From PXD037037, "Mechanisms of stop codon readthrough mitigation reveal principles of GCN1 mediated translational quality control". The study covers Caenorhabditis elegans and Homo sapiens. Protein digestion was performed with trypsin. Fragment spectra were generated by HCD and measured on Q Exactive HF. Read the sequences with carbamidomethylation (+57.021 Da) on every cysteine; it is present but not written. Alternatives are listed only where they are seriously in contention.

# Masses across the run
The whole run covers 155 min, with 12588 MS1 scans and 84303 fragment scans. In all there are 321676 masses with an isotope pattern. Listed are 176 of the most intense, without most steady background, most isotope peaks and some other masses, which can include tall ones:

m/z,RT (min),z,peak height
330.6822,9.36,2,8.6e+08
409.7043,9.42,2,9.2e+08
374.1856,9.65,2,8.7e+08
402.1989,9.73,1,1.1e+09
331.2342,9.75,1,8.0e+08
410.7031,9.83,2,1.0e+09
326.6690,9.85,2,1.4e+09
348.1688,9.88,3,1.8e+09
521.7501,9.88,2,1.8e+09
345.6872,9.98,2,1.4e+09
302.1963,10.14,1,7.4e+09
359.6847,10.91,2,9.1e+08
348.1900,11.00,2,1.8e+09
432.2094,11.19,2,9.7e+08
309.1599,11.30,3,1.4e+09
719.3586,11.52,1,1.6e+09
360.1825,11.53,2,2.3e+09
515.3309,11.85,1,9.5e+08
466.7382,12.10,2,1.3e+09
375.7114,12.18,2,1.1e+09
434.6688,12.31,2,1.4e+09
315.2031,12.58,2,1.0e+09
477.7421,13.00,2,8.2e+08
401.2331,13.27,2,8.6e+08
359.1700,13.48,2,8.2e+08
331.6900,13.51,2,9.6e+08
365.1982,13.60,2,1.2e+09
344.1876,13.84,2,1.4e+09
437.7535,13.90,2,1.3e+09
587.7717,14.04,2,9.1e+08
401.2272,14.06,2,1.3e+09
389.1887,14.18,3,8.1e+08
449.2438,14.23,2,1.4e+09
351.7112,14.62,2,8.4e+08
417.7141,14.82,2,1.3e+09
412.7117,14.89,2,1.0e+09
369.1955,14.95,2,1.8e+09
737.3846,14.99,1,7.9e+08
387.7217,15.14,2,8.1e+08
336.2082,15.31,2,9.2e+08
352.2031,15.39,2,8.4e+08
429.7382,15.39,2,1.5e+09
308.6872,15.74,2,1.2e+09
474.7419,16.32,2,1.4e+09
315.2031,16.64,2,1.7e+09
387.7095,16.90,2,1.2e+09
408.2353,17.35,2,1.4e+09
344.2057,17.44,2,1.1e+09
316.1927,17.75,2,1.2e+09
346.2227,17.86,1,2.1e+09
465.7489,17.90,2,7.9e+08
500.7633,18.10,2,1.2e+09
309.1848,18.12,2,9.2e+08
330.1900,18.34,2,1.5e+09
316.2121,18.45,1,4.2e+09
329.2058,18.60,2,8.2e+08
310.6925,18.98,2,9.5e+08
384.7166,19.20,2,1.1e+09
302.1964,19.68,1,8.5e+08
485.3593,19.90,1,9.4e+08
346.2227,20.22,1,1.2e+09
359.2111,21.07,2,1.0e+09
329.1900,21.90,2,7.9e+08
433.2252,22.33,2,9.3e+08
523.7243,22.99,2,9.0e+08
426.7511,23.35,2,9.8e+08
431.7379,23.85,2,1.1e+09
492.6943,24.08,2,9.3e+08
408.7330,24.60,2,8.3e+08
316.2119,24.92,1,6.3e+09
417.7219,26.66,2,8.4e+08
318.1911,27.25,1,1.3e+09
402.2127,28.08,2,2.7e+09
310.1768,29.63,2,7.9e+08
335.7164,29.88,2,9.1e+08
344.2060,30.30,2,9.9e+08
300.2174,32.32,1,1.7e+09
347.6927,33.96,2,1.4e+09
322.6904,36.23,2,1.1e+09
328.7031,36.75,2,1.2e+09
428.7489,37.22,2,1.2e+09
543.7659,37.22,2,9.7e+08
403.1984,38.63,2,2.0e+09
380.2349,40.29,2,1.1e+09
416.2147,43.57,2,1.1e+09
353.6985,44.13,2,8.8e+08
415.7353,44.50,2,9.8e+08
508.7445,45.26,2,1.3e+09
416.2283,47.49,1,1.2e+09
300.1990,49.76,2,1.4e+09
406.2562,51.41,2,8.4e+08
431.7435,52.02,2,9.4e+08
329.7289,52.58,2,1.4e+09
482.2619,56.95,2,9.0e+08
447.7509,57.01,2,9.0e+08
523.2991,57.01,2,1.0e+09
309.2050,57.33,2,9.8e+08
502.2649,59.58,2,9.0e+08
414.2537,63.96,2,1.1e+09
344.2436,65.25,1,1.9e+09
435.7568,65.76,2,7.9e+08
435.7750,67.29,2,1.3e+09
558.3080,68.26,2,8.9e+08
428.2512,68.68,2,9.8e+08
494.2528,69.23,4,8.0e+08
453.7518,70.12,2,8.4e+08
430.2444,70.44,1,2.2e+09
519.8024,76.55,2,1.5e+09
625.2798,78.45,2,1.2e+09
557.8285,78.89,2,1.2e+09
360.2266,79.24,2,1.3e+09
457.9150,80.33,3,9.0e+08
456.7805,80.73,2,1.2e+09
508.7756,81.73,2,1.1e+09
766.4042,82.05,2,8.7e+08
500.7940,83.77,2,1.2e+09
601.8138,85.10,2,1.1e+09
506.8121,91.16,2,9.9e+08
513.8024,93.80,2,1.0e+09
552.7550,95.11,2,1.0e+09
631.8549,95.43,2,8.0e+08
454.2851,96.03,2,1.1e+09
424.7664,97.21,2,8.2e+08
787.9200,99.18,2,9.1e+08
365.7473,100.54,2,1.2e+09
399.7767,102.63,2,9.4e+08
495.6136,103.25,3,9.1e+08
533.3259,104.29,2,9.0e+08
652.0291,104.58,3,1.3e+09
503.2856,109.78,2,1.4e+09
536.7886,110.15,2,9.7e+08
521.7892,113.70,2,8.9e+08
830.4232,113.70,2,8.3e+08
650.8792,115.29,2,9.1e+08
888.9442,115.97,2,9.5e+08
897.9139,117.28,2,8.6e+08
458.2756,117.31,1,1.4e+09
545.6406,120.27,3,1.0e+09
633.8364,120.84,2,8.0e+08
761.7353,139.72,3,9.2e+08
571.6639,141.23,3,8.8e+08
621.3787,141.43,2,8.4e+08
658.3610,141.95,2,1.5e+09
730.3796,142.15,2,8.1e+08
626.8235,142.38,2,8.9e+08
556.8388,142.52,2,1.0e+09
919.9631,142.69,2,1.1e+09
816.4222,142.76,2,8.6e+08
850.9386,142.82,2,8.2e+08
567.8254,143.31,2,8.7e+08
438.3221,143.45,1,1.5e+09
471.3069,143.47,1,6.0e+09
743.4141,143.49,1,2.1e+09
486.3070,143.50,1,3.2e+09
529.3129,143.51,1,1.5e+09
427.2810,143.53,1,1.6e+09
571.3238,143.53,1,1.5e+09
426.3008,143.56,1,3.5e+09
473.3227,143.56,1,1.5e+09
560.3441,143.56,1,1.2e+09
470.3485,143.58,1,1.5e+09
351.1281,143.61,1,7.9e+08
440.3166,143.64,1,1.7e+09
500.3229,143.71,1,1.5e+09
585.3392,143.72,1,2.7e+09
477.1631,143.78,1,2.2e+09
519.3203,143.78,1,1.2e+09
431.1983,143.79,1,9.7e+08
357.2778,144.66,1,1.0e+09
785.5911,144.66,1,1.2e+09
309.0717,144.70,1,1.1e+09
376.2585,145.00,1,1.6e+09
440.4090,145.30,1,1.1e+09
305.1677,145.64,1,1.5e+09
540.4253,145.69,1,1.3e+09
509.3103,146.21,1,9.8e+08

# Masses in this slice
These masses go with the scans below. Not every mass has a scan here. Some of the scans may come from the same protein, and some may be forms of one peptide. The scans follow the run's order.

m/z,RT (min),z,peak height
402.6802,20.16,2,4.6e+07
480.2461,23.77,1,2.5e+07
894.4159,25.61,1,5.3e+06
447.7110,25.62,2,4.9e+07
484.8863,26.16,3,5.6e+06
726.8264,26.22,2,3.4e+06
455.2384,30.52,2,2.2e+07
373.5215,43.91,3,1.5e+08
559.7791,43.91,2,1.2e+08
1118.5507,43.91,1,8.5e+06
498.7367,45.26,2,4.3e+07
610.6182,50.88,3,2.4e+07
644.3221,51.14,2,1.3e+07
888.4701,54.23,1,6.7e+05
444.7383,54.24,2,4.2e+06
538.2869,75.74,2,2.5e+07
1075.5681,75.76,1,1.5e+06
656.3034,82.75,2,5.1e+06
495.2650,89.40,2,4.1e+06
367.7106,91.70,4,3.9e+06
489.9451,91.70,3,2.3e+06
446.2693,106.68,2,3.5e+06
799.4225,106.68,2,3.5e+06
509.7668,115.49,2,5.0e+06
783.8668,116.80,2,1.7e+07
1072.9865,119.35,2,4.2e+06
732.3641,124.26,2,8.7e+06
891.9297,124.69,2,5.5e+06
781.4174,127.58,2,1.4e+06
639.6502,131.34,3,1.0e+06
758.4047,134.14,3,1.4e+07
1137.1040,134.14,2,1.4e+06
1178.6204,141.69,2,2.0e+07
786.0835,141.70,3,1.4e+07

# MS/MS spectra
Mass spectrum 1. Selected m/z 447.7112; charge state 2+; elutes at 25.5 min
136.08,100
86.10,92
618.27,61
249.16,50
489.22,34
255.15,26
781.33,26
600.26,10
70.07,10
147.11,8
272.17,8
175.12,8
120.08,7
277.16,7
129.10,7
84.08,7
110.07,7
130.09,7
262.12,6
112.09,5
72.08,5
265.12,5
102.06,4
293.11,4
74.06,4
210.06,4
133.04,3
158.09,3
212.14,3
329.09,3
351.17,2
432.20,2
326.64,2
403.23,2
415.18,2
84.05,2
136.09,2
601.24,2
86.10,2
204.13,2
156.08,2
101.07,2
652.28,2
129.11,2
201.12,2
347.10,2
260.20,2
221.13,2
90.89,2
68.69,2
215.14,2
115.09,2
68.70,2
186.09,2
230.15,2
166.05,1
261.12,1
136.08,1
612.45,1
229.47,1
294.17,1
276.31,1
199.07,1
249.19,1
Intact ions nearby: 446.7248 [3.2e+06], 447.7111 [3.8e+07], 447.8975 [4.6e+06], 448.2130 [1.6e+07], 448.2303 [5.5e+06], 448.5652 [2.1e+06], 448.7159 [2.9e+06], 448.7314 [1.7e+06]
Fragment ions:
175.12 y1
272.17 y2
432.20 y3
489.22 y4
618.27 y5
781.33 y6
277.16 b2
158.09 y1-17
255.15 y2-17
415.18 y3-17
600.26 y5-18
601.24 y5-17
249.16 a2
265.12 internal YE-28
293.11 internal YE
329.09 internal EGC-18
347.10 internal EGC
70.07 imm(P)
84.05 imm(E-18)
86.10 imm(L/I)
102.06 imm(E)
112.09 imm(R-17)
129.11 imm(R)
133.04 imm(C(cam))
136.08 imm(Y)
Best match: LYEGCPR
Certainty: very high, 99%
Alternatives: none

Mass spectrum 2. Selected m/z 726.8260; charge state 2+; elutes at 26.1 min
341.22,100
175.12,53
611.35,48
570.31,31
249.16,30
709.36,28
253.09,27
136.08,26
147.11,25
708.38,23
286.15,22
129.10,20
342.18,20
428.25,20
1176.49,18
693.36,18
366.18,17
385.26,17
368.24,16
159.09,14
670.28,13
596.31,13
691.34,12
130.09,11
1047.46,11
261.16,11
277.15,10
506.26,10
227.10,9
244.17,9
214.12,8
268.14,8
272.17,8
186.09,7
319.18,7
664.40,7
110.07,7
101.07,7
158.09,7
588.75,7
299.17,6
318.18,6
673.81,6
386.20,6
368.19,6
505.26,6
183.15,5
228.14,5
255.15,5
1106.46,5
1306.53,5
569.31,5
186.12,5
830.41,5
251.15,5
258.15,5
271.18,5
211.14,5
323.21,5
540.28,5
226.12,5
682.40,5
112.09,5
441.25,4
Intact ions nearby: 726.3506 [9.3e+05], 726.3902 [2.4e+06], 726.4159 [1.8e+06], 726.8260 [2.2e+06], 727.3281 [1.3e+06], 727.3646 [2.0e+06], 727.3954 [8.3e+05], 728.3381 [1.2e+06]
Relative to scan 1, this peptide measures about 558.23 Da heavier. The peaks in common include that scan's b2. Moved by the same mass: scan 1's y2 to 830.41 (y7 here), y4 to 1047.46 (y9 here), y5 to 1176.49 (y10 here).
Fragment ions:
147.11 y1
830.41 y7
1047.46 y9
1176.49 y10
588.75 y10^2
670.28 y11^2
277.15 b2
1106.46 b9
1306.53 b11
129.10 y1-18
130.09 y1-17
258.15 y2-18
249.16 a2
112.09 imm(R-17)
136.08 imm(Y)
Best match: LYEGCPRDDAEK
Certainty: very high, 99%
Alternatives: none

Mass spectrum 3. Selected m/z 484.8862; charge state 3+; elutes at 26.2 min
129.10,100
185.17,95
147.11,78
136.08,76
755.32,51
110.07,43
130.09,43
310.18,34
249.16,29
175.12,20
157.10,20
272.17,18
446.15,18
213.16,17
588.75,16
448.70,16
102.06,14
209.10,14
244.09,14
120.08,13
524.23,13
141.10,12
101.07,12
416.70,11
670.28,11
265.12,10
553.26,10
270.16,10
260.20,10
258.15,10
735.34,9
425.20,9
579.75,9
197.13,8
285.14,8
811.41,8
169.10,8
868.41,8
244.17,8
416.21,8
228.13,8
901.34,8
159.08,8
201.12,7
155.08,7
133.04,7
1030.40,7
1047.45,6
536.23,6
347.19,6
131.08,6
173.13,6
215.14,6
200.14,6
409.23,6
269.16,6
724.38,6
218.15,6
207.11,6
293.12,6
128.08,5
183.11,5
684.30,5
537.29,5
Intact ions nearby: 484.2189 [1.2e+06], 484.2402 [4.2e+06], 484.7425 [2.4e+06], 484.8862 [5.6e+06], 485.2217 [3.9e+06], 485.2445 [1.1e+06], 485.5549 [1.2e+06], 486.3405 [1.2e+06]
Same neutral mass as scan 2, in a different charge state and at about the same time. Shared peaks include that scan's y1, y9, y10^2 and y11^2.
Fragment ions:
147.11 y1
347.19 y3
1047.45 y9
524.23 y9^2
588.75 y10^2
670.28 y11^2
129.10 y1-18
130.09 y1-17
258.15 y2-18
579.75 y10-18^2
249.16 a2
684.30 internal PRDDAE
102.06 imm(E)
133.04 imm(C(cam))
136.08 imm(Y)
Best match: LYEGCPRDDAEK
Certainty: high, 90%
Alternatives: none
Probable second peptide in the scan: VISDQDYK, charge 2, m/z 484.24; its peaks: b2 213.16, y2 310.18, y3 425.20, y4 553.26, y6 755.32, y7 868.41

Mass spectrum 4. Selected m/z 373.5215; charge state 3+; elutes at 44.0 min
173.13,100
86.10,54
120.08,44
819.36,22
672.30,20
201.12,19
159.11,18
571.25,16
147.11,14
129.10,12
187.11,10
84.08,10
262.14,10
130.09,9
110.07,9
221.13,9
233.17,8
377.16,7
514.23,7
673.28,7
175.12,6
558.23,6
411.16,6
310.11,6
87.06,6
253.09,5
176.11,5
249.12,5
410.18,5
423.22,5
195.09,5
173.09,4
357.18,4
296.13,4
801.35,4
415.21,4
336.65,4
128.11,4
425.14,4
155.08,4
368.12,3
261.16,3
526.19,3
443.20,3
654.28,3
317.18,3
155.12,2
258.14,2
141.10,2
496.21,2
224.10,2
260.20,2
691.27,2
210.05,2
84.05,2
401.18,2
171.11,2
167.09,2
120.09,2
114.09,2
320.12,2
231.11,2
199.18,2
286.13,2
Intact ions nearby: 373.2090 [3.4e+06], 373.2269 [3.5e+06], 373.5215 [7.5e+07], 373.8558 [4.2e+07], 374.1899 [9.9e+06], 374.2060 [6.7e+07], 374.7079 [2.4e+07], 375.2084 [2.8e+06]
Fragment ions:
147.11 y1
262.14 y2
377.16 y3
514.23 y4
571.25 y5
286.13 y5^2
672.30 y6
336.65 y6^2
819.36 y7
410.18 y7^2
187.11 b2
129.10 y1-18
130.09 y1-17
496.21 y4-18
654.28 y6-18
801.35 y7-18
401.18 y7-18^2
159.11 a2
167.09 internal GH-28
173.13 internal SI-28
195.09 internal GH
201.12 internal SI
221.13 internal FT-28
231.11 internal FT-18
233.17 internal IF-28
249.12 internal FT
253.09 internal HD
261.16 internal IF
296.13 internal TGH
310.11 internal GHD
368.12 internal HDD
411.16 internal TGHD
425.14 internal GHDD
443.20 internal FTGH
84.08 imm(K-17)
86.10 imm(L/I)
110.07 imm(H)
120.08 imm(F)
Best match: VSIFTGHDDK
Certainty: very high, 99%
Alternatives: none

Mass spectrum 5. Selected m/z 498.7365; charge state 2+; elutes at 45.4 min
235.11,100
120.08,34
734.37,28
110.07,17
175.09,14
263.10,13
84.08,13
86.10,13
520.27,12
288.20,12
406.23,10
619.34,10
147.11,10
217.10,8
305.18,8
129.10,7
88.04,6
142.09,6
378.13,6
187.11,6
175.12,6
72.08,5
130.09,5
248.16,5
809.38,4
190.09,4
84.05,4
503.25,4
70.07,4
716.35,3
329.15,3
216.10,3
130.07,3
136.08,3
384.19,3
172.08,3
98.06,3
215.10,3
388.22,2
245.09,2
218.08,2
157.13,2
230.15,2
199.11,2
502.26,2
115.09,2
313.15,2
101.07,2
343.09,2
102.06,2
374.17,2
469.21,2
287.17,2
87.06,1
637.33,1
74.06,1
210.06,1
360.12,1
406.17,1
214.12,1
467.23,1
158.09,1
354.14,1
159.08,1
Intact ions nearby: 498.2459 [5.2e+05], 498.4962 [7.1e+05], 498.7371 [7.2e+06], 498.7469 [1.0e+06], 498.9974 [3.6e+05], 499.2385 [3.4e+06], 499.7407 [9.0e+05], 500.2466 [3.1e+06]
Fragment ions:
147.11 y1
248.16 y2
305.18 y3
406.23 y4
520.27 y5
619.34 y6
734.37 y7
263.10 b2
378.13 b3
129.10 y1-18
130.09 y1-17
230.15 y2-18
287.17 y3-18
388.22 y4-18
502.26 y5-18
503.25 y5-17
716.35 y7-18
245.09 b2-18
360.12 b3-18
88.04 a1
235.11 a2
159.08 internal TG
187.11 internal DV-28
214.12 internal VN
215.10 internal DV
216.10 internal NT
329.15 internal DVN
374.17 internal NTGT
72.08 imm(V)
74.06 imm(T)
84.08 imm(K-17)
87.06 imm(N)
120.08 imm(F)
Best match: DFDVNTGTK
Certainty: very high, 99%
Alternatives: none

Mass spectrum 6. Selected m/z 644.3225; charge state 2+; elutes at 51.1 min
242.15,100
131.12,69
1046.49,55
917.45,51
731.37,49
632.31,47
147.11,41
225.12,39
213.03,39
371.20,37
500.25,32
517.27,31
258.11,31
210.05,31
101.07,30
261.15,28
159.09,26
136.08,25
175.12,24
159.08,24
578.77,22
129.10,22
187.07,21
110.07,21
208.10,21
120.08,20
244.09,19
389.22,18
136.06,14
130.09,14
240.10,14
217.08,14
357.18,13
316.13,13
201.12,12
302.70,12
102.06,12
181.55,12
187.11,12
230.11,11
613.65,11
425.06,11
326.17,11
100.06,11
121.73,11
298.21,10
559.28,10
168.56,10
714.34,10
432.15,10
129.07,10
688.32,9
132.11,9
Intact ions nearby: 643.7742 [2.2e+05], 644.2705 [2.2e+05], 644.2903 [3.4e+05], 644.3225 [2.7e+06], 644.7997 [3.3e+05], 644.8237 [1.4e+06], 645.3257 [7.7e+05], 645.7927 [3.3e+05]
Fragment ions:
147.11 y1
261.15 y3
389.22 y4
517.27 y5
632.31 y6
731.37 y7
917.45 y8
1046.49 y9
242.15 b2
371.20 b3
129.10 y1-18
130.09 y1-17
187.11 y2-17
500.25 y5-17
714.34 y7-17
357.18 y7-18^2
578.77 y10-18^2
225.12 b2-17
230.11 internal QE-28
240.10 internal QE-18
244.09 internal DQ
258.11 internal QE
316.13 internal EW
101.07 imm(Q)
102.06 imm(E)
159.09 imm(W)
Best match: IQEWVDQQGGK
Certainty: very high, 99%
Alternatives: none

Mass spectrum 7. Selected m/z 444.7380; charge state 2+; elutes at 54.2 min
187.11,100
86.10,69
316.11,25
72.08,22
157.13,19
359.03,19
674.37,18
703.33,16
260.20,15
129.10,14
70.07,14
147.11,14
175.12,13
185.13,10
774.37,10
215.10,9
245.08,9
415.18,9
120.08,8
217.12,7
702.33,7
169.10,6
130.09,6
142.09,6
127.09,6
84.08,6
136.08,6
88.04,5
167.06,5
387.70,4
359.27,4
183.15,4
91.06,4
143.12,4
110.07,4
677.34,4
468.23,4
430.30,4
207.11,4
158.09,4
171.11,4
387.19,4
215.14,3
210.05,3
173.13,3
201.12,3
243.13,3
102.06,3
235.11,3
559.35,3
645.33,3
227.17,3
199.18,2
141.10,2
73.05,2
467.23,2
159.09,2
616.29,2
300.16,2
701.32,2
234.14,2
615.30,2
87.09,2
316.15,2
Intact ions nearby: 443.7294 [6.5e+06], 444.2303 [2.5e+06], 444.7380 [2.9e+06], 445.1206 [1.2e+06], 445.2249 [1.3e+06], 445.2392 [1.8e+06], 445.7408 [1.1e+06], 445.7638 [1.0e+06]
Fragment ions:
147.11 y1
260.20 y2
359.27 y3
430.30 y4
559.35 y5
674.37 y6
215.10 b2
129.10 y1-18
130.09 y1-17
88.04 a1
187.11 a2
143.12 internal AV-28
171.11 internal AV
245.08 internal DE
300.16 internal EAV
316.11 internal DEA
415.18 internal VDEA
72.08 imm(V)
84.08 imm(K-17)
86.10 imm(L/I)
102.06 imm(E)
Best match: DVDEAVLK
Certainty: very high, 99%
Alternatives: none

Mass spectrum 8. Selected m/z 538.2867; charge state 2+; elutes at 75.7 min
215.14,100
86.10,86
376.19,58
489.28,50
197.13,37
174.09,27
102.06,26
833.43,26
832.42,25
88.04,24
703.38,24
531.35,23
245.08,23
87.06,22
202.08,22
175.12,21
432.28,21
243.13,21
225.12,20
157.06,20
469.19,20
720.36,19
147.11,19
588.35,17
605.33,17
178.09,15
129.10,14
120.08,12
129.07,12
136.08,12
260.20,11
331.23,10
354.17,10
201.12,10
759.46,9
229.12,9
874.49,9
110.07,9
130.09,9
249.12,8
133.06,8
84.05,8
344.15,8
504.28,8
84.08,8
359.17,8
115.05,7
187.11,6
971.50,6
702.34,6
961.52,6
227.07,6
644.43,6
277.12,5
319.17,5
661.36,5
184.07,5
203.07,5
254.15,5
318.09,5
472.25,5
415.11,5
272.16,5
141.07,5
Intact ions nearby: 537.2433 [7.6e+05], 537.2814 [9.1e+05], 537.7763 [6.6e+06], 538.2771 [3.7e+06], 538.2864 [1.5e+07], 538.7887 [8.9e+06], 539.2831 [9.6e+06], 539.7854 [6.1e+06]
Fragment ions:
147.11 y1
260.20 y2
331.23 y3
432.28 y4
531.35 y5
644.43 y6
759.46 y7
874.49 y8
961.52 y9
202.08 b2
129.10 y1-18
130.09 y1-17
472.25 y9-18^2
184.07 b2-18
415.11 b4-17
87.06 a1
174.09 a2
254.15 internal VTA-18
272.16 internal VTA
318.09 internal SDD
344.15 internal DDI
84.08 imm(K-17)
86.10 imm(L/I)
88.04 imm(D)
Best match: NSDDIVTALK
Certainty: very high, 99%
Alternatives: none

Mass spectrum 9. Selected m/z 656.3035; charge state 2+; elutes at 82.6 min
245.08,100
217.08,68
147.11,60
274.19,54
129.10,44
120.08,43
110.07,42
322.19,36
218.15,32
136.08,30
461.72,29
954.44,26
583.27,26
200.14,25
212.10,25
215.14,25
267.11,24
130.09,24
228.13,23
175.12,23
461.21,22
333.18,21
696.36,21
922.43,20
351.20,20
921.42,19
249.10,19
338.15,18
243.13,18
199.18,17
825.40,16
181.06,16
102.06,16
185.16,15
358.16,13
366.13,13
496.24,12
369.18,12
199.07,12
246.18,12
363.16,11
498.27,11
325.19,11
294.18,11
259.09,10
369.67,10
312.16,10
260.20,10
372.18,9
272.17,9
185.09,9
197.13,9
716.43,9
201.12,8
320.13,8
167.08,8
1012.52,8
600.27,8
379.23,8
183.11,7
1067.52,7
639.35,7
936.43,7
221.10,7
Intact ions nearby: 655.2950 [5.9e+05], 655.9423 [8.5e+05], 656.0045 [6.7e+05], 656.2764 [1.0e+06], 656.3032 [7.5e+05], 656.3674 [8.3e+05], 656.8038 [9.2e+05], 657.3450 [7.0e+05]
Fragment ions:
147.11 y1
218.15 y2
333.18 y3
496.24 y4
583.27 y5
696.36 y6
825.40 y7
954.44 y8
1067.52 y9
245.08 b2
358.16 b3
129.10 y1-18
130.09 y1-17
200.14 y2-18
201.12 y2-17
936.43 y8-18
217.08 a2
366.13 internal SYD
372.18 internal EIE
102.06 imm(E)
136.08 imm(Y)
Best match: DEIEELSYDAK
Certainty: very high, 99%
Alternatives: none

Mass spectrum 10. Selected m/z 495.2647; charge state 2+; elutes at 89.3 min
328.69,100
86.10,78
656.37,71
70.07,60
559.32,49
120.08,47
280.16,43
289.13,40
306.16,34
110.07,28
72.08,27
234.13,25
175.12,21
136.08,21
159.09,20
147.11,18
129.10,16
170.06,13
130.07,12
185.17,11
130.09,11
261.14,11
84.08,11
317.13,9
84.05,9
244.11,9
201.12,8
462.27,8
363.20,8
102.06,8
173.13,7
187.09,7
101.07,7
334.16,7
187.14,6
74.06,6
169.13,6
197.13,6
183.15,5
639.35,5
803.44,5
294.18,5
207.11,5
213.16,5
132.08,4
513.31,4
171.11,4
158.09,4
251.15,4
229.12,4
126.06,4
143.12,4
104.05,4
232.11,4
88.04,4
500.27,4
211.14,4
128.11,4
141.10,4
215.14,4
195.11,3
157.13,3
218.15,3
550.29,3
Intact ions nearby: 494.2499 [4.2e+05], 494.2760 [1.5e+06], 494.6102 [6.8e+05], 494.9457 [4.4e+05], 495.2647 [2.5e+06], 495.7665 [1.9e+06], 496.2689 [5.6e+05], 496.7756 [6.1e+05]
Fragment ions:
175.12 y1
363.20 y3
462.27 y4
559.32 y5
280.16 y5^2
656.37 y6
328.69 y6^2
803.44 y7
334.16 b2
158.09 y1-17
639.35 y6-17
306.16 a2
169.13 internal PV-28
173.13 internal VT-28
195.11 internal PP
197.13 internal PV
201.12 internal VT
294.18 internal PPV
70.07 imm(P)
72.08 imm(V)
74.06 imm(T)
120.08 imm(F)
159.09 imm(W)
Best match: WFPPVTSR
Certainty: very high, 99%
Alternatives: none

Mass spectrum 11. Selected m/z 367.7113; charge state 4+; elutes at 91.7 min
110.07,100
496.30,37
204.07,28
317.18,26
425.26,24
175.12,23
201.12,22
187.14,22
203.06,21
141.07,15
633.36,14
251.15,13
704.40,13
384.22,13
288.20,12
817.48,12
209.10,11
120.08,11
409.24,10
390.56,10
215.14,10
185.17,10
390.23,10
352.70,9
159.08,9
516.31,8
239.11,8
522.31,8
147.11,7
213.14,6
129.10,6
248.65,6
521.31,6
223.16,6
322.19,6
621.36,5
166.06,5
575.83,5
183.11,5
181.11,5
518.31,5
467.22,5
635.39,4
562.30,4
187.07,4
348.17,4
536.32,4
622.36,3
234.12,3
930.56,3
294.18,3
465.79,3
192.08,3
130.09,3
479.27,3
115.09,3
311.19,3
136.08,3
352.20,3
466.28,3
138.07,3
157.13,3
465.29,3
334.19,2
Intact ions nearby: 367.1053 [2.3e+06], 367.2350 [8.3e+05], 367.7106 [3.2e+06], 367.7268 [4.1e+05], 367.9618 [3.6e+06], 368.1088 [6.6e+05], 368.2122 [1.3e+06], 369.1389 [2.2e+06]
Fragment ions:
175.12 y1
288.20 y2
425.26 y3
213.14 y3^2
496.30 y4
248.65 y4^2
633.36 y5
317.18 y5^2
704.40 y6
352.70 y6^2
817.48 y7
409.24 y7^2
930.56 y8
465.79 y8^2
516.31 y9^2
390.23 y10^3
187.07 b2
479.27 y4-17
575.83 y10-18^2
159.08 a2
181.11 internal AH-28
187.14 internal TI-28
209.10 internal AH
215.14 internal TI
223.16 internal LH-28
239.11 internal HT
251.15 internal LH
322.19 internal LAH
334.19 internal LHT-18
352.20 internal LHT
465.29 internal LHTI
467.22 internal DLHT
110.07 imm(H)
390.56 y10^3 13C
Best match: ADLHTILAHAHLR
Certainty: very high, 99%
Alternatives: none

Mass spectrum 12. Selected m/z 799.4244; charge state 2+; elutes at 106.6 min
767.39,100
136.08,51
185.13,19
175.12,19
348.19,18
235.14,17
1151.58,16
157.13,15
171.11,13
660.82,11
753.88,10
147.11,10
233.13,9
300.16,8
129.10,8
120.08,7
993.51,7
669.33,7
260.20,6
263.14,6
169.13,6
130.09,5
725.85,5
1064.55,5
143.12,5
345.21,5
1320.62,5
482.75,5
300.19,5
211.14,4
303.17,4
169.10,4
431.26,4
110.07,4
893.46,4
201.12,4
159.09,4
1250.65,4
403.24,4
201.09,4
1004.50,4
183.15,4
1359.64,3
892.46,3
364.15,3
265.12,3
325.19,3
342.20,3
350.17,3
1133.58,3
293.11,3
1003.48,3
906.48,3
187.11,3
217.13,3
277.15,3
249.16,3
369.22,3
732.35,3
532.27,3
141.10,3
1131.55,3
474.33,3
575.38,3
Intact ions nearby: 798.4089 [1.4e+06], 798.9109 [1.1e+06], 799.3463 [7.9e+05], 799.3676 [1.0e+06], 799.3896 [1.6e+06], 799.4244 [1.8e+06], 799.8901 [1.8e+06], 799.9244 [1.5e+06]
Fragment ions:
147.11 y1
260.20 y2
474.33 y4
575.38 y5
906.48 y8
993.51 y9
1064.55 y10
1151.58 y11
1250.65 y12
185.13 b2
348.19 b3
129.10 y1-18
130.09 y1-17
1133.58 y11-18
1320.62 b13-18
157.13 a2
350.17 internal YVS
136.08 imm(Y)
Best match: AIYVSASTDDTTLLK
Certainty: very high, 99%
Alternatives: none

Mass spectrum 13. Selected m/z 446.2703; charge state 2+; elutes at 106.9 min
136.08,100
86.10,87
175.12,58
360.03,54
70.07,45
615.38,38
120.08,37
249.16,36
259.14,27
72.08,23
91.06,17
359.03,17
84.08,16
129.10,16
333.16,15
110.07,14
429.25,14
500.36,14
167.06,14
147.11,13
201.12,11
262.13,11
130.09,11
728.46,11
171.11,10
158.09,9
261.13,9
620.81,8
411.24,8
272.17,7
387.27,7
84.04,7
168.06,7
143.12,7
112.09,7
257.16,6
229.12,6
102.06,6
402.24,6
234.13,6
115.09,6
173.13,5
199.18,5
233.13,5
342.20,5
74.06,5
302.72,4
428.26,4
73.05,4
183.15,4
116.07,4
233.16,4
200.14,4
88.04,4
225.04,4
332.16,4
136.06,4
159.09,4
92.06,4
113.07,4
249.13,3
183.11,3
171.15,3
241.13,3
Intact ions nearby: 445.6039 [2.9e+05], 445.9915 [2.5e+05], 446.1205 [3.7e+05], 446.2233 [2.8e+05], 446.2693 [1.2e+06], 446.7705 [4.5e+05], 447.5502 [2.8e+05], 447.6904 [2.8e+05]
Fragment ions:
175.12 y1
387.27 y3
500.36 y4
615.38 y5
728.46 y6
158.09 y1-17
257.16 y2-17
249.16 a2
201.12 internal LD-28
229.12 internal LD
342.20 internal LDI
72.08 imm(V)
86.10 imm(L/I)
88.04 imm(D)
112.09 imm(R-17)
136.08 imm(Y)
Best match: YLDILVR
Certainty: very high, 99%
Alternatives: none

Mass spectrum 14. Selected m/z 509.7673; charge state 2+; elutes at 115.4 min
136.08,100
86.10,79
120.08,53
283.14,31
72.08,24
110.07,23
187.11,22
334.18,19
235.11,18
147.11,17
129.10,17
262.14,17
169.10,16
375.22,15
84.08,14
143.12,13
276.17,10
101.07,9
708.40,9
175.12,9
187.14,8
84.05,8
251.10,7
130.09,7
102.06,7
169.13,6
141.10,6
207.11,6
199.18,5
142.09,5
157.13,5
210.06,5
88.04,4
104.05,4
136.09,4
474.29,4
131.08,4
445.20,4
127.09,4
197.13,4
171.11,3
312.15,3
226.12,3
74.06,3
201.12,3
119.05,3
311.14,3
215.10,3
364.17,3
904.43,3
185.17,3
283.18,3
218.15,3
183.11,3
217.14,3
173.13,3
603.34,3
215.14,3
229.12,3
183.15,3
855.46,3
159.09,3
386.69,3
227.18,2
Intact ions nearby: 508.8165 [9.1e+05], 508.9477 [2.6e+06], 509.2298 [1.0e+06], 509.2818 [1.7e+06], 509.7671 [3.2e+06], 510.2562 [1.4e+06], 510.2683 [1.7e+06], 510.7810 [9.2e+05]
Fragment ions:
147.11 y1
262.14 y2
375.22 y3
474.29 y4
708.40 y6
855.46 y7
311.14 b2
129.10 y1-18
130.09 y1-17
283.14 a2
201.12 internal ID-28
207.11 internal FS-28
229.12 internal ID
235.11 internal FS
334.18 internal SFV
72.08 imm(V)
84.08 imm(K-17)
86.10 imm(L/I)
88.04 imm(D)
120.08 imm(F)
136.08 imm(Y)
Best match: YFSFVIDK
Certainty: very high, 99%
Alternatives: none

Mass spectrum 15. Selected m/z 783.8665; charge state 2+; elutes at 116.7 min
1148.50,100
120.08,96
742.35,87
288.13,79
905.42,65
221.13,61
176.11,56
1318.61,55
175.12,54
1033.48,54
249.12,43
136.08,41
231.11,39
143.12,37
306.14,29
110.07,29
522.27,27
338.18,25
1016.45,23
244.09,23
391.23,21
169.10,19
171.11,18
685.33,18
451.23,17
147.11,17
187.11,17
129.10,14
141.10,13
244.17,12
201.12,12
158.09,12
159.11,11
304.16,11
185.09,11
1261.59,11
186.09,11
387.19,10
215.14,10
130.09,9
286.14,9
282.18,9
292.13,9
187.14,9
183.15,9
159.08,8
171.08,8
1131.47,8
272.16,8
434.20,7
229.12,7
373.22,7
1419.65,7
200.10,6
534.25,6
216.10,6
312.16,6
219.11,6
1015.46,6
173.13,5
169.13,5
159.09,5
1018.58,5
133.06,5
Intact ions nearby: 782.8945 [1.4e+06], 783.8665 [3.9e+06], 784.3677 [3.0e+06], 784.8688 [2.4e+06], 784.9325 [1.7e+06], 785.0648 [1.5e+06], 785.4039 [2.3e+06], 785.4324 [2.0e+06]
Fragment ions:
175.12 y1
304.16 y2
451.23 y3
522.27 y4
685.33 y5
742.35 y6
905.42 y7
1033.48 y8
1148.50 y9
1261.59 y10
1318.61 y11
1419.65 y12
249.12 b2
306.14 b3
534.25 b5
158.09 y1-17
434.20 y3-17
1015.46 y8-18
1016.45 y8-17
1131.47 y9-17
231.11 b2-18
288.13 b3-18
221.13 a2
143.12 internal GI-28
159.08 internal TG
171.11 internal GI
201.12 internal ID-28
216.10 internal DQ-28
219.11 internal AF
229.12 internal ID
244.09 internal DQ
272.16 internal TGI
286.14 internal GID
292.13 internal QY
387.19 internal TGID
120.08 imm(F)
136.08 imm(Y)
Best match: FTGIDQYGYAFER
Certainty: very high, 99%
Alternatives: none

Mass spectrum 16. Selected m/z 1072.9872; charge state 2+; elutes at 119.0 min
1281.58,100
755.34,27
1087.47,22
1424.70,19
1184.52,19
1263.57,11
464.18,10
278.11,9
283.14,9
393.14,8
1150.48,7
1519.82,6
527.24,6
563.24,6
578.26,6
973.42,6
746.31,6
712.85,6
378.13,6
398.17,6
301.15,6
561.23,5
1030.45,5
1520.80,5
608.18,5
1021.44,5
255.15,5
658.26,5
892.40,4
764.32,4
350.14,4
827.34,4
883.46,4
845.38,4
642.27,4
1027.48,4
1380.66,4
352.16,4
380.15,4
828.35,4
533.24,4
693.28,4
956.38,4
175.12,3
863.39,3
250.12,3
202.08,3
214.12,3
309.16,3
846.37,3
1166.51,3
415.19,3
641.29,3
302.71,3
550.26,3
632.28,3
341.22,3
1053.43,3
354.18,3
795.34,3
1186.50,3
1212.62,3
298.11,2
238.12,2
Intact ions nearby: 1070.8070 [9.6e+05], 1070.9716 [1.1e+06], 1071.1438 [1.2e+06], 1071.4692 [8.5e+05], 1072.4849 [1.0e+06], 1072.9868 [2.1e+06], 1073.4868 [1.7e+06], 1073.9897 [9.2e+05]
Fragment ions:
527.24 y4
642.27 y5
973.42 y8
1030.45 y9
1087.47 y10
1184.52 y11
1281.58 y12
641.29 y12^2
1380.66 y13
202.08 b3
301.15 b4
415.19 b5
578.26 b6
693.28 b7
764.32 b8
863.39 b9
1166.51 y11-18
1263.57 y12-18
283.14 b4-18
398.17 b5-17
561.23 b6-17
746.31 b8-18
845.38 b9-18
846.37 b9-17
550.26 a6
214.12 internal VN
250.12 internal NY-28
278.11 internal NY
309.16 internal PPGG
350.14 internal YDA
393.14 internal NYD
464.18 internal NYDA
Best match: GGSVNYDAVPPGGPSFDHEEL with an M+1 precursor
Certainty: high, 90%
Alternatives: none

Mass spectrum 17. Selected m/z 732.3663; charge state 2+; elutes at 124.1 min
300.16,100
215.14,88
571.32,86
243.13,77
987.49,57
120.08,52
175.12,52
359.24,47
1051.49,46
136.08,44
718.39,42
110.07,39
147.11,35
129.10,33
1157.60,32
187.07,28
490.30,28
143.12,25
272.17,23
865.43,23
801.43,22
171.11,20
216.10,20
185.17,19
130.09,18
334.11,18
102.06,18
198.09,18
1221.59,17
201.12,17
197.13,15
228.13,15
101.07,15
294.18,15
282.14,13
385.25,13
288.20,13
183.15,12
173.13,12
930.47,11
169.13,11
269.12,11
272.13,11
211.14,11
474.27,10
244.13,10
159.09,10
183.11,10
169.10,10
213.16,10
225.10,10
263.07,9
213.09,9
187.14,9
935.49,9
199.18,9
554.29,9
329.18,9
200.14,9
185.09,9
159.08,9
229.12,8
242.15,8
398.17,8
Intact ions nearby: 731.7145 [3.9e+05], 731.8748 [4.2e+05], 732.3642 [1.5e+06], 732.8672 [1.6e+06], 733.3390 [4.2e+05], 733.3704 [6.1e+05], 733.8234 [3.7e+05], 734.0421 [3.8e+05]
Fragment ions:
175.12 y1
288.20 y2
359.24 y3
474.27 y4
571.32 y5
718.39 y6
865.43 y7
1051.49 y9
1221.59 y11
243.13 b2
300.16 b3
554.29 y5-17
801.43 y7-64
930.47 y8-64
987.49 y9-64
1157.60 y11-64
282.14 b3-18
215.14 a2
143.12 internal GL-28
159.08 internal EG-28
171.11 internal GL
185.09 internal PD-28
187.07 internal EG
213.09 internal PD
228.13 internal GLG
334.11 internal GEM[Oxidation]
102.06 imm(E)
120.08 imm(F)
Best match: IEGLGEM[Oxidation]FPDALR
Certainty: very high, 99%
Alternatives: none

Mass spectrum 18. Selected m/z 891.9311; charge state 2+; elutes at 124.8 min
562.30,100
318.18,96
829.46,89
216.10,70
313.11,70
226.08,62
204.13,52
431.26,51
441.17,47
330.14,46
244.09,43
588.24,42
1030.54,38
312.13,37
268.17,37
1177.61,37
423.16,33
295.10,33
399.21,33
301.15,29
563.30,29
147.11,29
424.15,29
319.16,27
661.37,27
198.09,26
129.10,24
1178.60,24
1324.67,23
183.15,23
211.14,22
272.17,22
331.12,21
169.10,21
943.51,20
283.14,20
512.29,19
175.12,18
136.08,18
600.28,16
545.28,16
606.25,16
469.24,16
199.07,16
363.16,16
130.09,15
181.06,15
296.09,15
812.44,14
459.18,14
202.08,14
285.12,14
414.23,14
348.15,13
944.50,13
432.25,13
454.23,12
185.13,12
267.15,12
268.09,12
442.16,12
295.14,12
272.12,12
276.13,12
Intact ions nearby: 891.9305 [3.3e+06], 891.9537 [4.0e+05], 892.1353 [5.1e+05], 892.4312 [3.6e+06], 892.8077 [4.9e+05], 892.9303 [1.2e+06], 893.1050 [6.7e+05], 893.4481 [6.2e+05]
Fragment ions:
147.11 y1
204.13 y2
318.18 y3
431.26 y4
562.30 y5
661.37 y6
829.46 y8
943.51 y9
1030.54 y10
1177.61 y11
1324.67 y12
244.09 b2
331.12 b3
459.18 b4
606.25 b5
129.10 y1-18
130.09 y1-17
301.15 y3-17
414.23 y4-17
545.28 y5-17
812.44 y8-17
226.08 b2-18
313.11 b3-18
441.17 b4-18
588.24 b5-18
216.10 a2
169.10 internal PA
202.08 internal NS
267.15 internal FF-28
268.17 internal PAV
276.13 internal QF
283.14 internal NPA
295.14 internal FF
312.13 internal NSQ-18
330.14 internal NSQ
363.16 internal SQF
399.21 internal PAVM
512.29 internal PAVMI
Best match: ENSQFFSNPAVMINGK
Certainty: very high, 99%
Alternatives: none

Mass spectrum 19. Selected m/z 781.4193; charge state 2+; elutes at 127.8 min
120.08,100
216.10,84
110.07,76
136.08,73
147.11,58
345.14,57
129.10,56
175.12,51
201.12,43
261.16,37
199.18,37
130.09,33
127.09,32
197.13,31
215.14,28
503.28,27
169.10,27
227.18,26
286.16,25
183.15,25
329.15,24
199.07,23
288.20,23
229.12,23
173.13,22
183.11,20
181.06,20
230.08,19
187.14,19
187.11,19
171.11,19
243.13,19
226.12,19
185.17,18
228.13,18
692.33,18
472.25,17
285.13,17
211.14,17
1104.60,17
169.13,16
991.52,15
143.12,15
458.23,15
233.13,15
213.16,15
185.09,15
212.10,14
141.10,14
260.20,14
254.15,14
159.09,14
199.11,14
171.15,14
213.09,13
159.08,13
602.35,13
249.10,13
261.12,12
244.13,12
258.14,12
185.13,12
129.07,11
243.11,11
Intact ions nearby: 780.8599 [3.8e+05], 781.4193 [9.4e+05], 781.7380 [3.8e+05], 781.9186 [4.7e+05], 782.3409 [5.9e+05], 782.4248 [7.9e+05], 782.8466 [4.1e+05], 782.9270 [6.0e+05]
Fragment ions:
147.11 y1
261.16 y2
503.28 y4
602.35 y5
991.52 y8
1104.60 y9
216.10 b2
345.14 b3
458.23 b4
129.10 y1-18
130.09 y1-17
244.13 y2-17
199.07 b2-17
120.08 imm(F)
Best match: SQELLNQFVEINK
Certainty: very high, 99%
Alternatives: none

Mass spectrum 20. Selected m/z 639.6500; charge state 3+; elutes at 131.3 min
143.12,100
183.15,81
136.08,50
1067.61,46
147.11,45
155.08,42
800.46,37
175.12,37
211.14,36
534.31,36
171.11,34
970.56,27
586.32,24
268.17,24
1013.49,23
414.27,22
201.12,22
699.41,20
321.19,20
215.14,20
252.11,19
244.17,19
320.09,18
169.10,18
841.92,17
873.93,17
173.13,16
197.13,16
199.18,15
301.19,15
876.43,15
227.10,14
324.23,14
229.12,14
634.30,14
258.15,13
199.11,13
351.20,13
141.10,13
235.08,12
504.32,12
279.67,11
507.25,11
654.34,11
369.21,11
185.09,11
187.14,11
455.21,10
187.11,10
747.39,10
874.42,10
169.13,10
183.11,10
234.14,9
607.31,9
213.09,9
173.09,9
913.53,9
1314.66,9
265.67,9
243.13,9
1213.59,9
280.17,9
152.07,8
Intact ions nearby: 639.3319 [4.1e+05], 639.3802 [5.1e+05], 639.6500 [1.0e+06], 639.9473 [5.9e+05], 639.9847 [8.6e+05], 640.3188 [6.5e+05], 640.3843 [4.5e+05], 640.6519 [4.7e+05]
Fragment ions:
147.11 y1
634.30 y5
747.39 y6
876.43 y7
1013.49 y8
507.25 y8^2
1213.59 y10
607.31 y10^2
1314.66 y11
873.93 y15^2
171.11 b2
258.15 y2-18
841.92 y15-64^2
143.12 a2
320.09 internal GDM[Oxidation]
Best match: AVGDM[Oxidation]LTSIHELTEQEK
Certainty: very high, 99%
Alternatives: none

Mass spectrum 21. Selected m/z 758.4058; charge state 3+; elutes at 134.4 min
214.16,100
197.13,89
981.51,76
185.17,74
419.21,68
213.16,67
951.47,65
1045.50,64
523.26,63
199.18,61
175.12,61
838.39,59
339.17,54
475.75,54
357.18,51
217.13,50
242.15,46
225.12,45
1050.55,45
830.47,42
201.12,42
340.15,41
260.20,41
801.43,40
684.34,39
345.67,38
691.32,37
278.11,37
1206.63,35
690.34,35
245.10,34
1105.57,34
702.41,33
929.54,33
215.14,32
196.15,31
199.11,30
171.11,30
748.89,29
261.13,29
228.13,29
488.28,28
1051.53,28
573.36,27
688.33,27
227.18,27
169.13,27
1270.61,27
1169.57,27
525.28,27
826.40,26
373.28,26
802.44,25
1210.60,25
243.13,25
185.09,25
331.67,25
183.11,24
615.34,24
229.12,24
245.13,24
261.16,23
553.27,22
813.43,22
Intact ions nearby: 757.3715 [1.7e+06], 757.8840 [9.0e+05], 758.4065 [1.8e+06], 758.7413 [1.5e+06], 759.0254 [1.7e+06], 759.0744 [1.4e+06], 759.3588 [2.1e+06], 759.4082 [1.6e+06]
Fragment ions:
260.20 y2
373.28 y3
573.36 y5
702.41 y6
830.47 y7
929.54 y8
1206.63 y10
242.15 b2
813.43 y7-17
225.12 b2-17
553.27 b5-18
690.34 b6-18
691.32 b6-17
345.67 b6-18^2
838.39 b7-17
419.21 b7-18^2
951.47 b8-17
475.75 b8-18^2
1050.55 b9-17
525.28 b9-18^2
214.16 a2
339.17 internal VQE-18
357.18 internal VQE
Best match: QLTNNHFLVYNVQEAELIK
Certainty: high, 90%
Alternatives: none

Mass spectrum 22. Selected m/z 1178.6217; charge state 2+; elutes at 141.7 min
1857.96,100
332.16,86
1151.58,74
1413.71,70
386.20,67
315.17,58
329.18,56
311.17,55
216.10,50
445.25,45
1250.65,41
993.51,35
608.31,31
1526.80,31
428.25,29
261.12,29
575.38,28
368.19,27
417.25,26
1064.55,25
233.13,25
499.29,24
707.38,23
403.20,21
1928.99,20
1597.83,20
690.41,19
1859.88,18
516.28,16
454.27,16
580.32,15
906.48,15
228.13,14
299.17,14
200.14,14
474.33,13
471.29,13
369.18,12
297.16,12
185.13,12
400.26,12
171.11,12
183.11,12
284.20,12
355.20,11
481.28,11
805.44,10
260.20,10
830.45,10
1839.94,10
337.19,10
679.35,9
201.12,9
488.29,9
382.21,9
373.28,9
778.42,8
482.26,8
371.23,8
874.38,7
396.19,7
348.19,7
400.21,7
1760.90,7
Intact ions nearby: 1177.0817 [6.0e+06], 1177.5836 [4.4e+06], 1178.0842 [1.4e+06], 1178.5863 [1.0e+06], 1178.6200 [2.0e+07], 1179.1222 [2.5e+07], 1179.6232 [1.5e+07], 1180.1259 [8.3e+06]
Relative to scan 12, this peptide measures about 758.39 Da heavier. The peaks in common include that scan's y2, y4, y5, y8, y9, y10, y11 and y12.
Fragment ions:
260.20 y2
373.28 y3
474.33 y4
575.38 y5
690.41 y6
805.44 y7
906.48 y8
993.51 y9
1064.55 y10
1151.58 y11
1250.65 y12
1413.71 y13
1526.80 y14
1597.83 y15
1760.90 y16
1857.96 y17
1928.99 y18
201.12 b2
329.18 b3
428.25 b4
499.29 b5
1839.94 y17-18
183.11 b2-18
311.17 b3-18
481.28 b5-18
482.26 b5-17
400.26 a4
471.29 a5
171.11 internal VA
185.13 internal AI
200.14 internal QV-28
216.10 internal SQ
228.13 internal QV
233.13 internal PY-28
261.12 internal PY
297.16 internal SQV-18
299.17 internal QVA
315.17 internal SQV
332.16 internal APY
348.19 internal YAI
386.20 internal SQVA
403.20 internal APYA
445.25 internal PYAI
608.31 internal PYAIY
707.38 internal PYAIYV
Best match: ISQVAPYAIYVSASTDDTTLLK
Certainty: very high, 99%
Alternatives: none

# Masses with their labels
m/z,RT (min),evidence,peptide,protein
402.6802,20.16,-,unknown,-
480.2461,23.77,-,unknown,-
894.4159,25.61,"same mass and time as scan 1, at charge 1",LYEGCPR,CUB_2 domain-containing protein (Q17420)
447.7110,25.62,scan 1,LYEGCPR,CUB_2 domain-containing protein (Q17420)
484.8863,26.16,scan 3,LYEGCPRDDAEK,CUB_2 domain-containing protein (Q17420)
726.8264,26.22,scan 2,LYEGCPRDDAEK,CUB_2 domain-containing protein (Q17420)
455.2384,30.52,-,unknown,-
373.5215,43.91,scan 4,VSIFTGHDDK,CUB_2 domain-containing protein (Q17420)
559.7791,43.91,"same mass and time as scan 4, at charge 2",VSIFTGHDDK,CUB_2 domain-containing protein (Q17420)
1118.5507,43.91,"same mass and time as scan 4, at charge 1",VSIFTGHDDK,CUB_2 domain-containing protein (Q17420)
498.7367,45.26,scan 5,DFDVNTGTK,CUB_2 domain-containing protein (Q17420)
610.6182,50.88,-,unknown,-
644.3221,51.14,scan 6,IQEWVDQQGGK,srlf-34
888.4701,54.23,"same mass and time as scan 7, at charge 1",DVDEAVLK,immt-2
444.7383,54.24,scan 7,DVDEAVLK,immt-2
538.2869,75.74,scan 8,NSDDIVTALK,hrg-11.3
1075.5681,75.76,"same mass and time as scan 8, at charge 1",NSDDIVTALK,hrg-11.3
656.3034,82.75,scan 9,DEIEELSYDAK,F15G9.1
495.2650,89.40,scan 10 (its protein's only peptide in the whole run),WFPPVTSR,C09G9.1 (rests on one peptide)
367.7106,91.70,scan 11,ADLHTILAHAHLR,immt-2
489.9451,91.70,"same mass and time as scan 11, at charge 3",ADLHTILAHAHLR,immt-2
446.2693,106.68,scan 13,YLDILVR,gip-2
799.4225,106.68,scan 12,AIYVSASTDDTTLLK,CUB_2 domain-containing protein (Q17420)
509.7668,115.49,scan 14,YFSFVIDK,gip-2
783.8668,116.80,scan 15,FTGIDQYGYAFER,hrg-11.3
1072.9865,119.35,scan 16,GGSVNYDAVPPGGPSFDHEEL with an M+1 precursor,dct-18
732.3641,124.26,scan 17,IEGLGEM[Oxidation]FPDALR,tomm-22
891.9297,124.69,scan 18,ENSQFFSNPAVMINGK,CUB_2 domain-containing protein (Q17420)
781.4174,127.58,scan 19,SQELLNQFVEINK,cogc-6
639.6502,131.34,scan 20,AVGDM[Oxidation]LTSIHELTEQEK,cogc-6
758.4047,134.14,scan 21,QLTNNHFLVYNVQEAELIK,CUB_2 domain-containing protein (Q17420)
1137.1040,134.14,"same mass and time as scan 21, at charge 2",QLTNNHFLVYNVQEAELIK,CUB_2 domain-containing protein (Q17420)
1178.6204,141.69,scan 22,ISQVAPYAIYVSASTDDTTLLK,CUB_2 domain-containing protein (Q17420)
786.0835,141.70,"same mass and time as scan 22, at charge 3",ISQVAPYAIYVSASTDDTTLLK,CUB_2 domain-containing protein (Q17420)

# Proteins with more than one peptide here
- Scans 1, 2, 3, 4, 5, 12, 18, 21 and 22: 8 peptides of CUB_2 domain-containing protein (B0024.4, Q17420). These scans cover residues 23-53, 118-136, 177-204 and 265-274 of its 390 residues.
- Scans 7 and 11: 2 peptides of MICOS complex subunit MIC60-2 (immt-2, Q9XXN2). These scans cover residues 313-325 and 416-423 of its 654 residues.
- Scans 8 and 15: 2 peptides of C-type LECtin (hrg-11.3, G5ECR0). These scans cover residues 1388-1400 and 1547-1556 of its 2103 residues.
- Scans 13 and 14: 2 peptides of Gamma-tubulin interacting protein 2 (gip-2, G5EF84). These scans cover residues 294-300 and 436-443 of its 642 residues.
- Scans 19 and 20: 2 peptides of Conserved oligomeric Golgi complex subunit 6 (cogc-6, Q21270). These scans cover residues 256-268 and 283-299 of its 642 residues.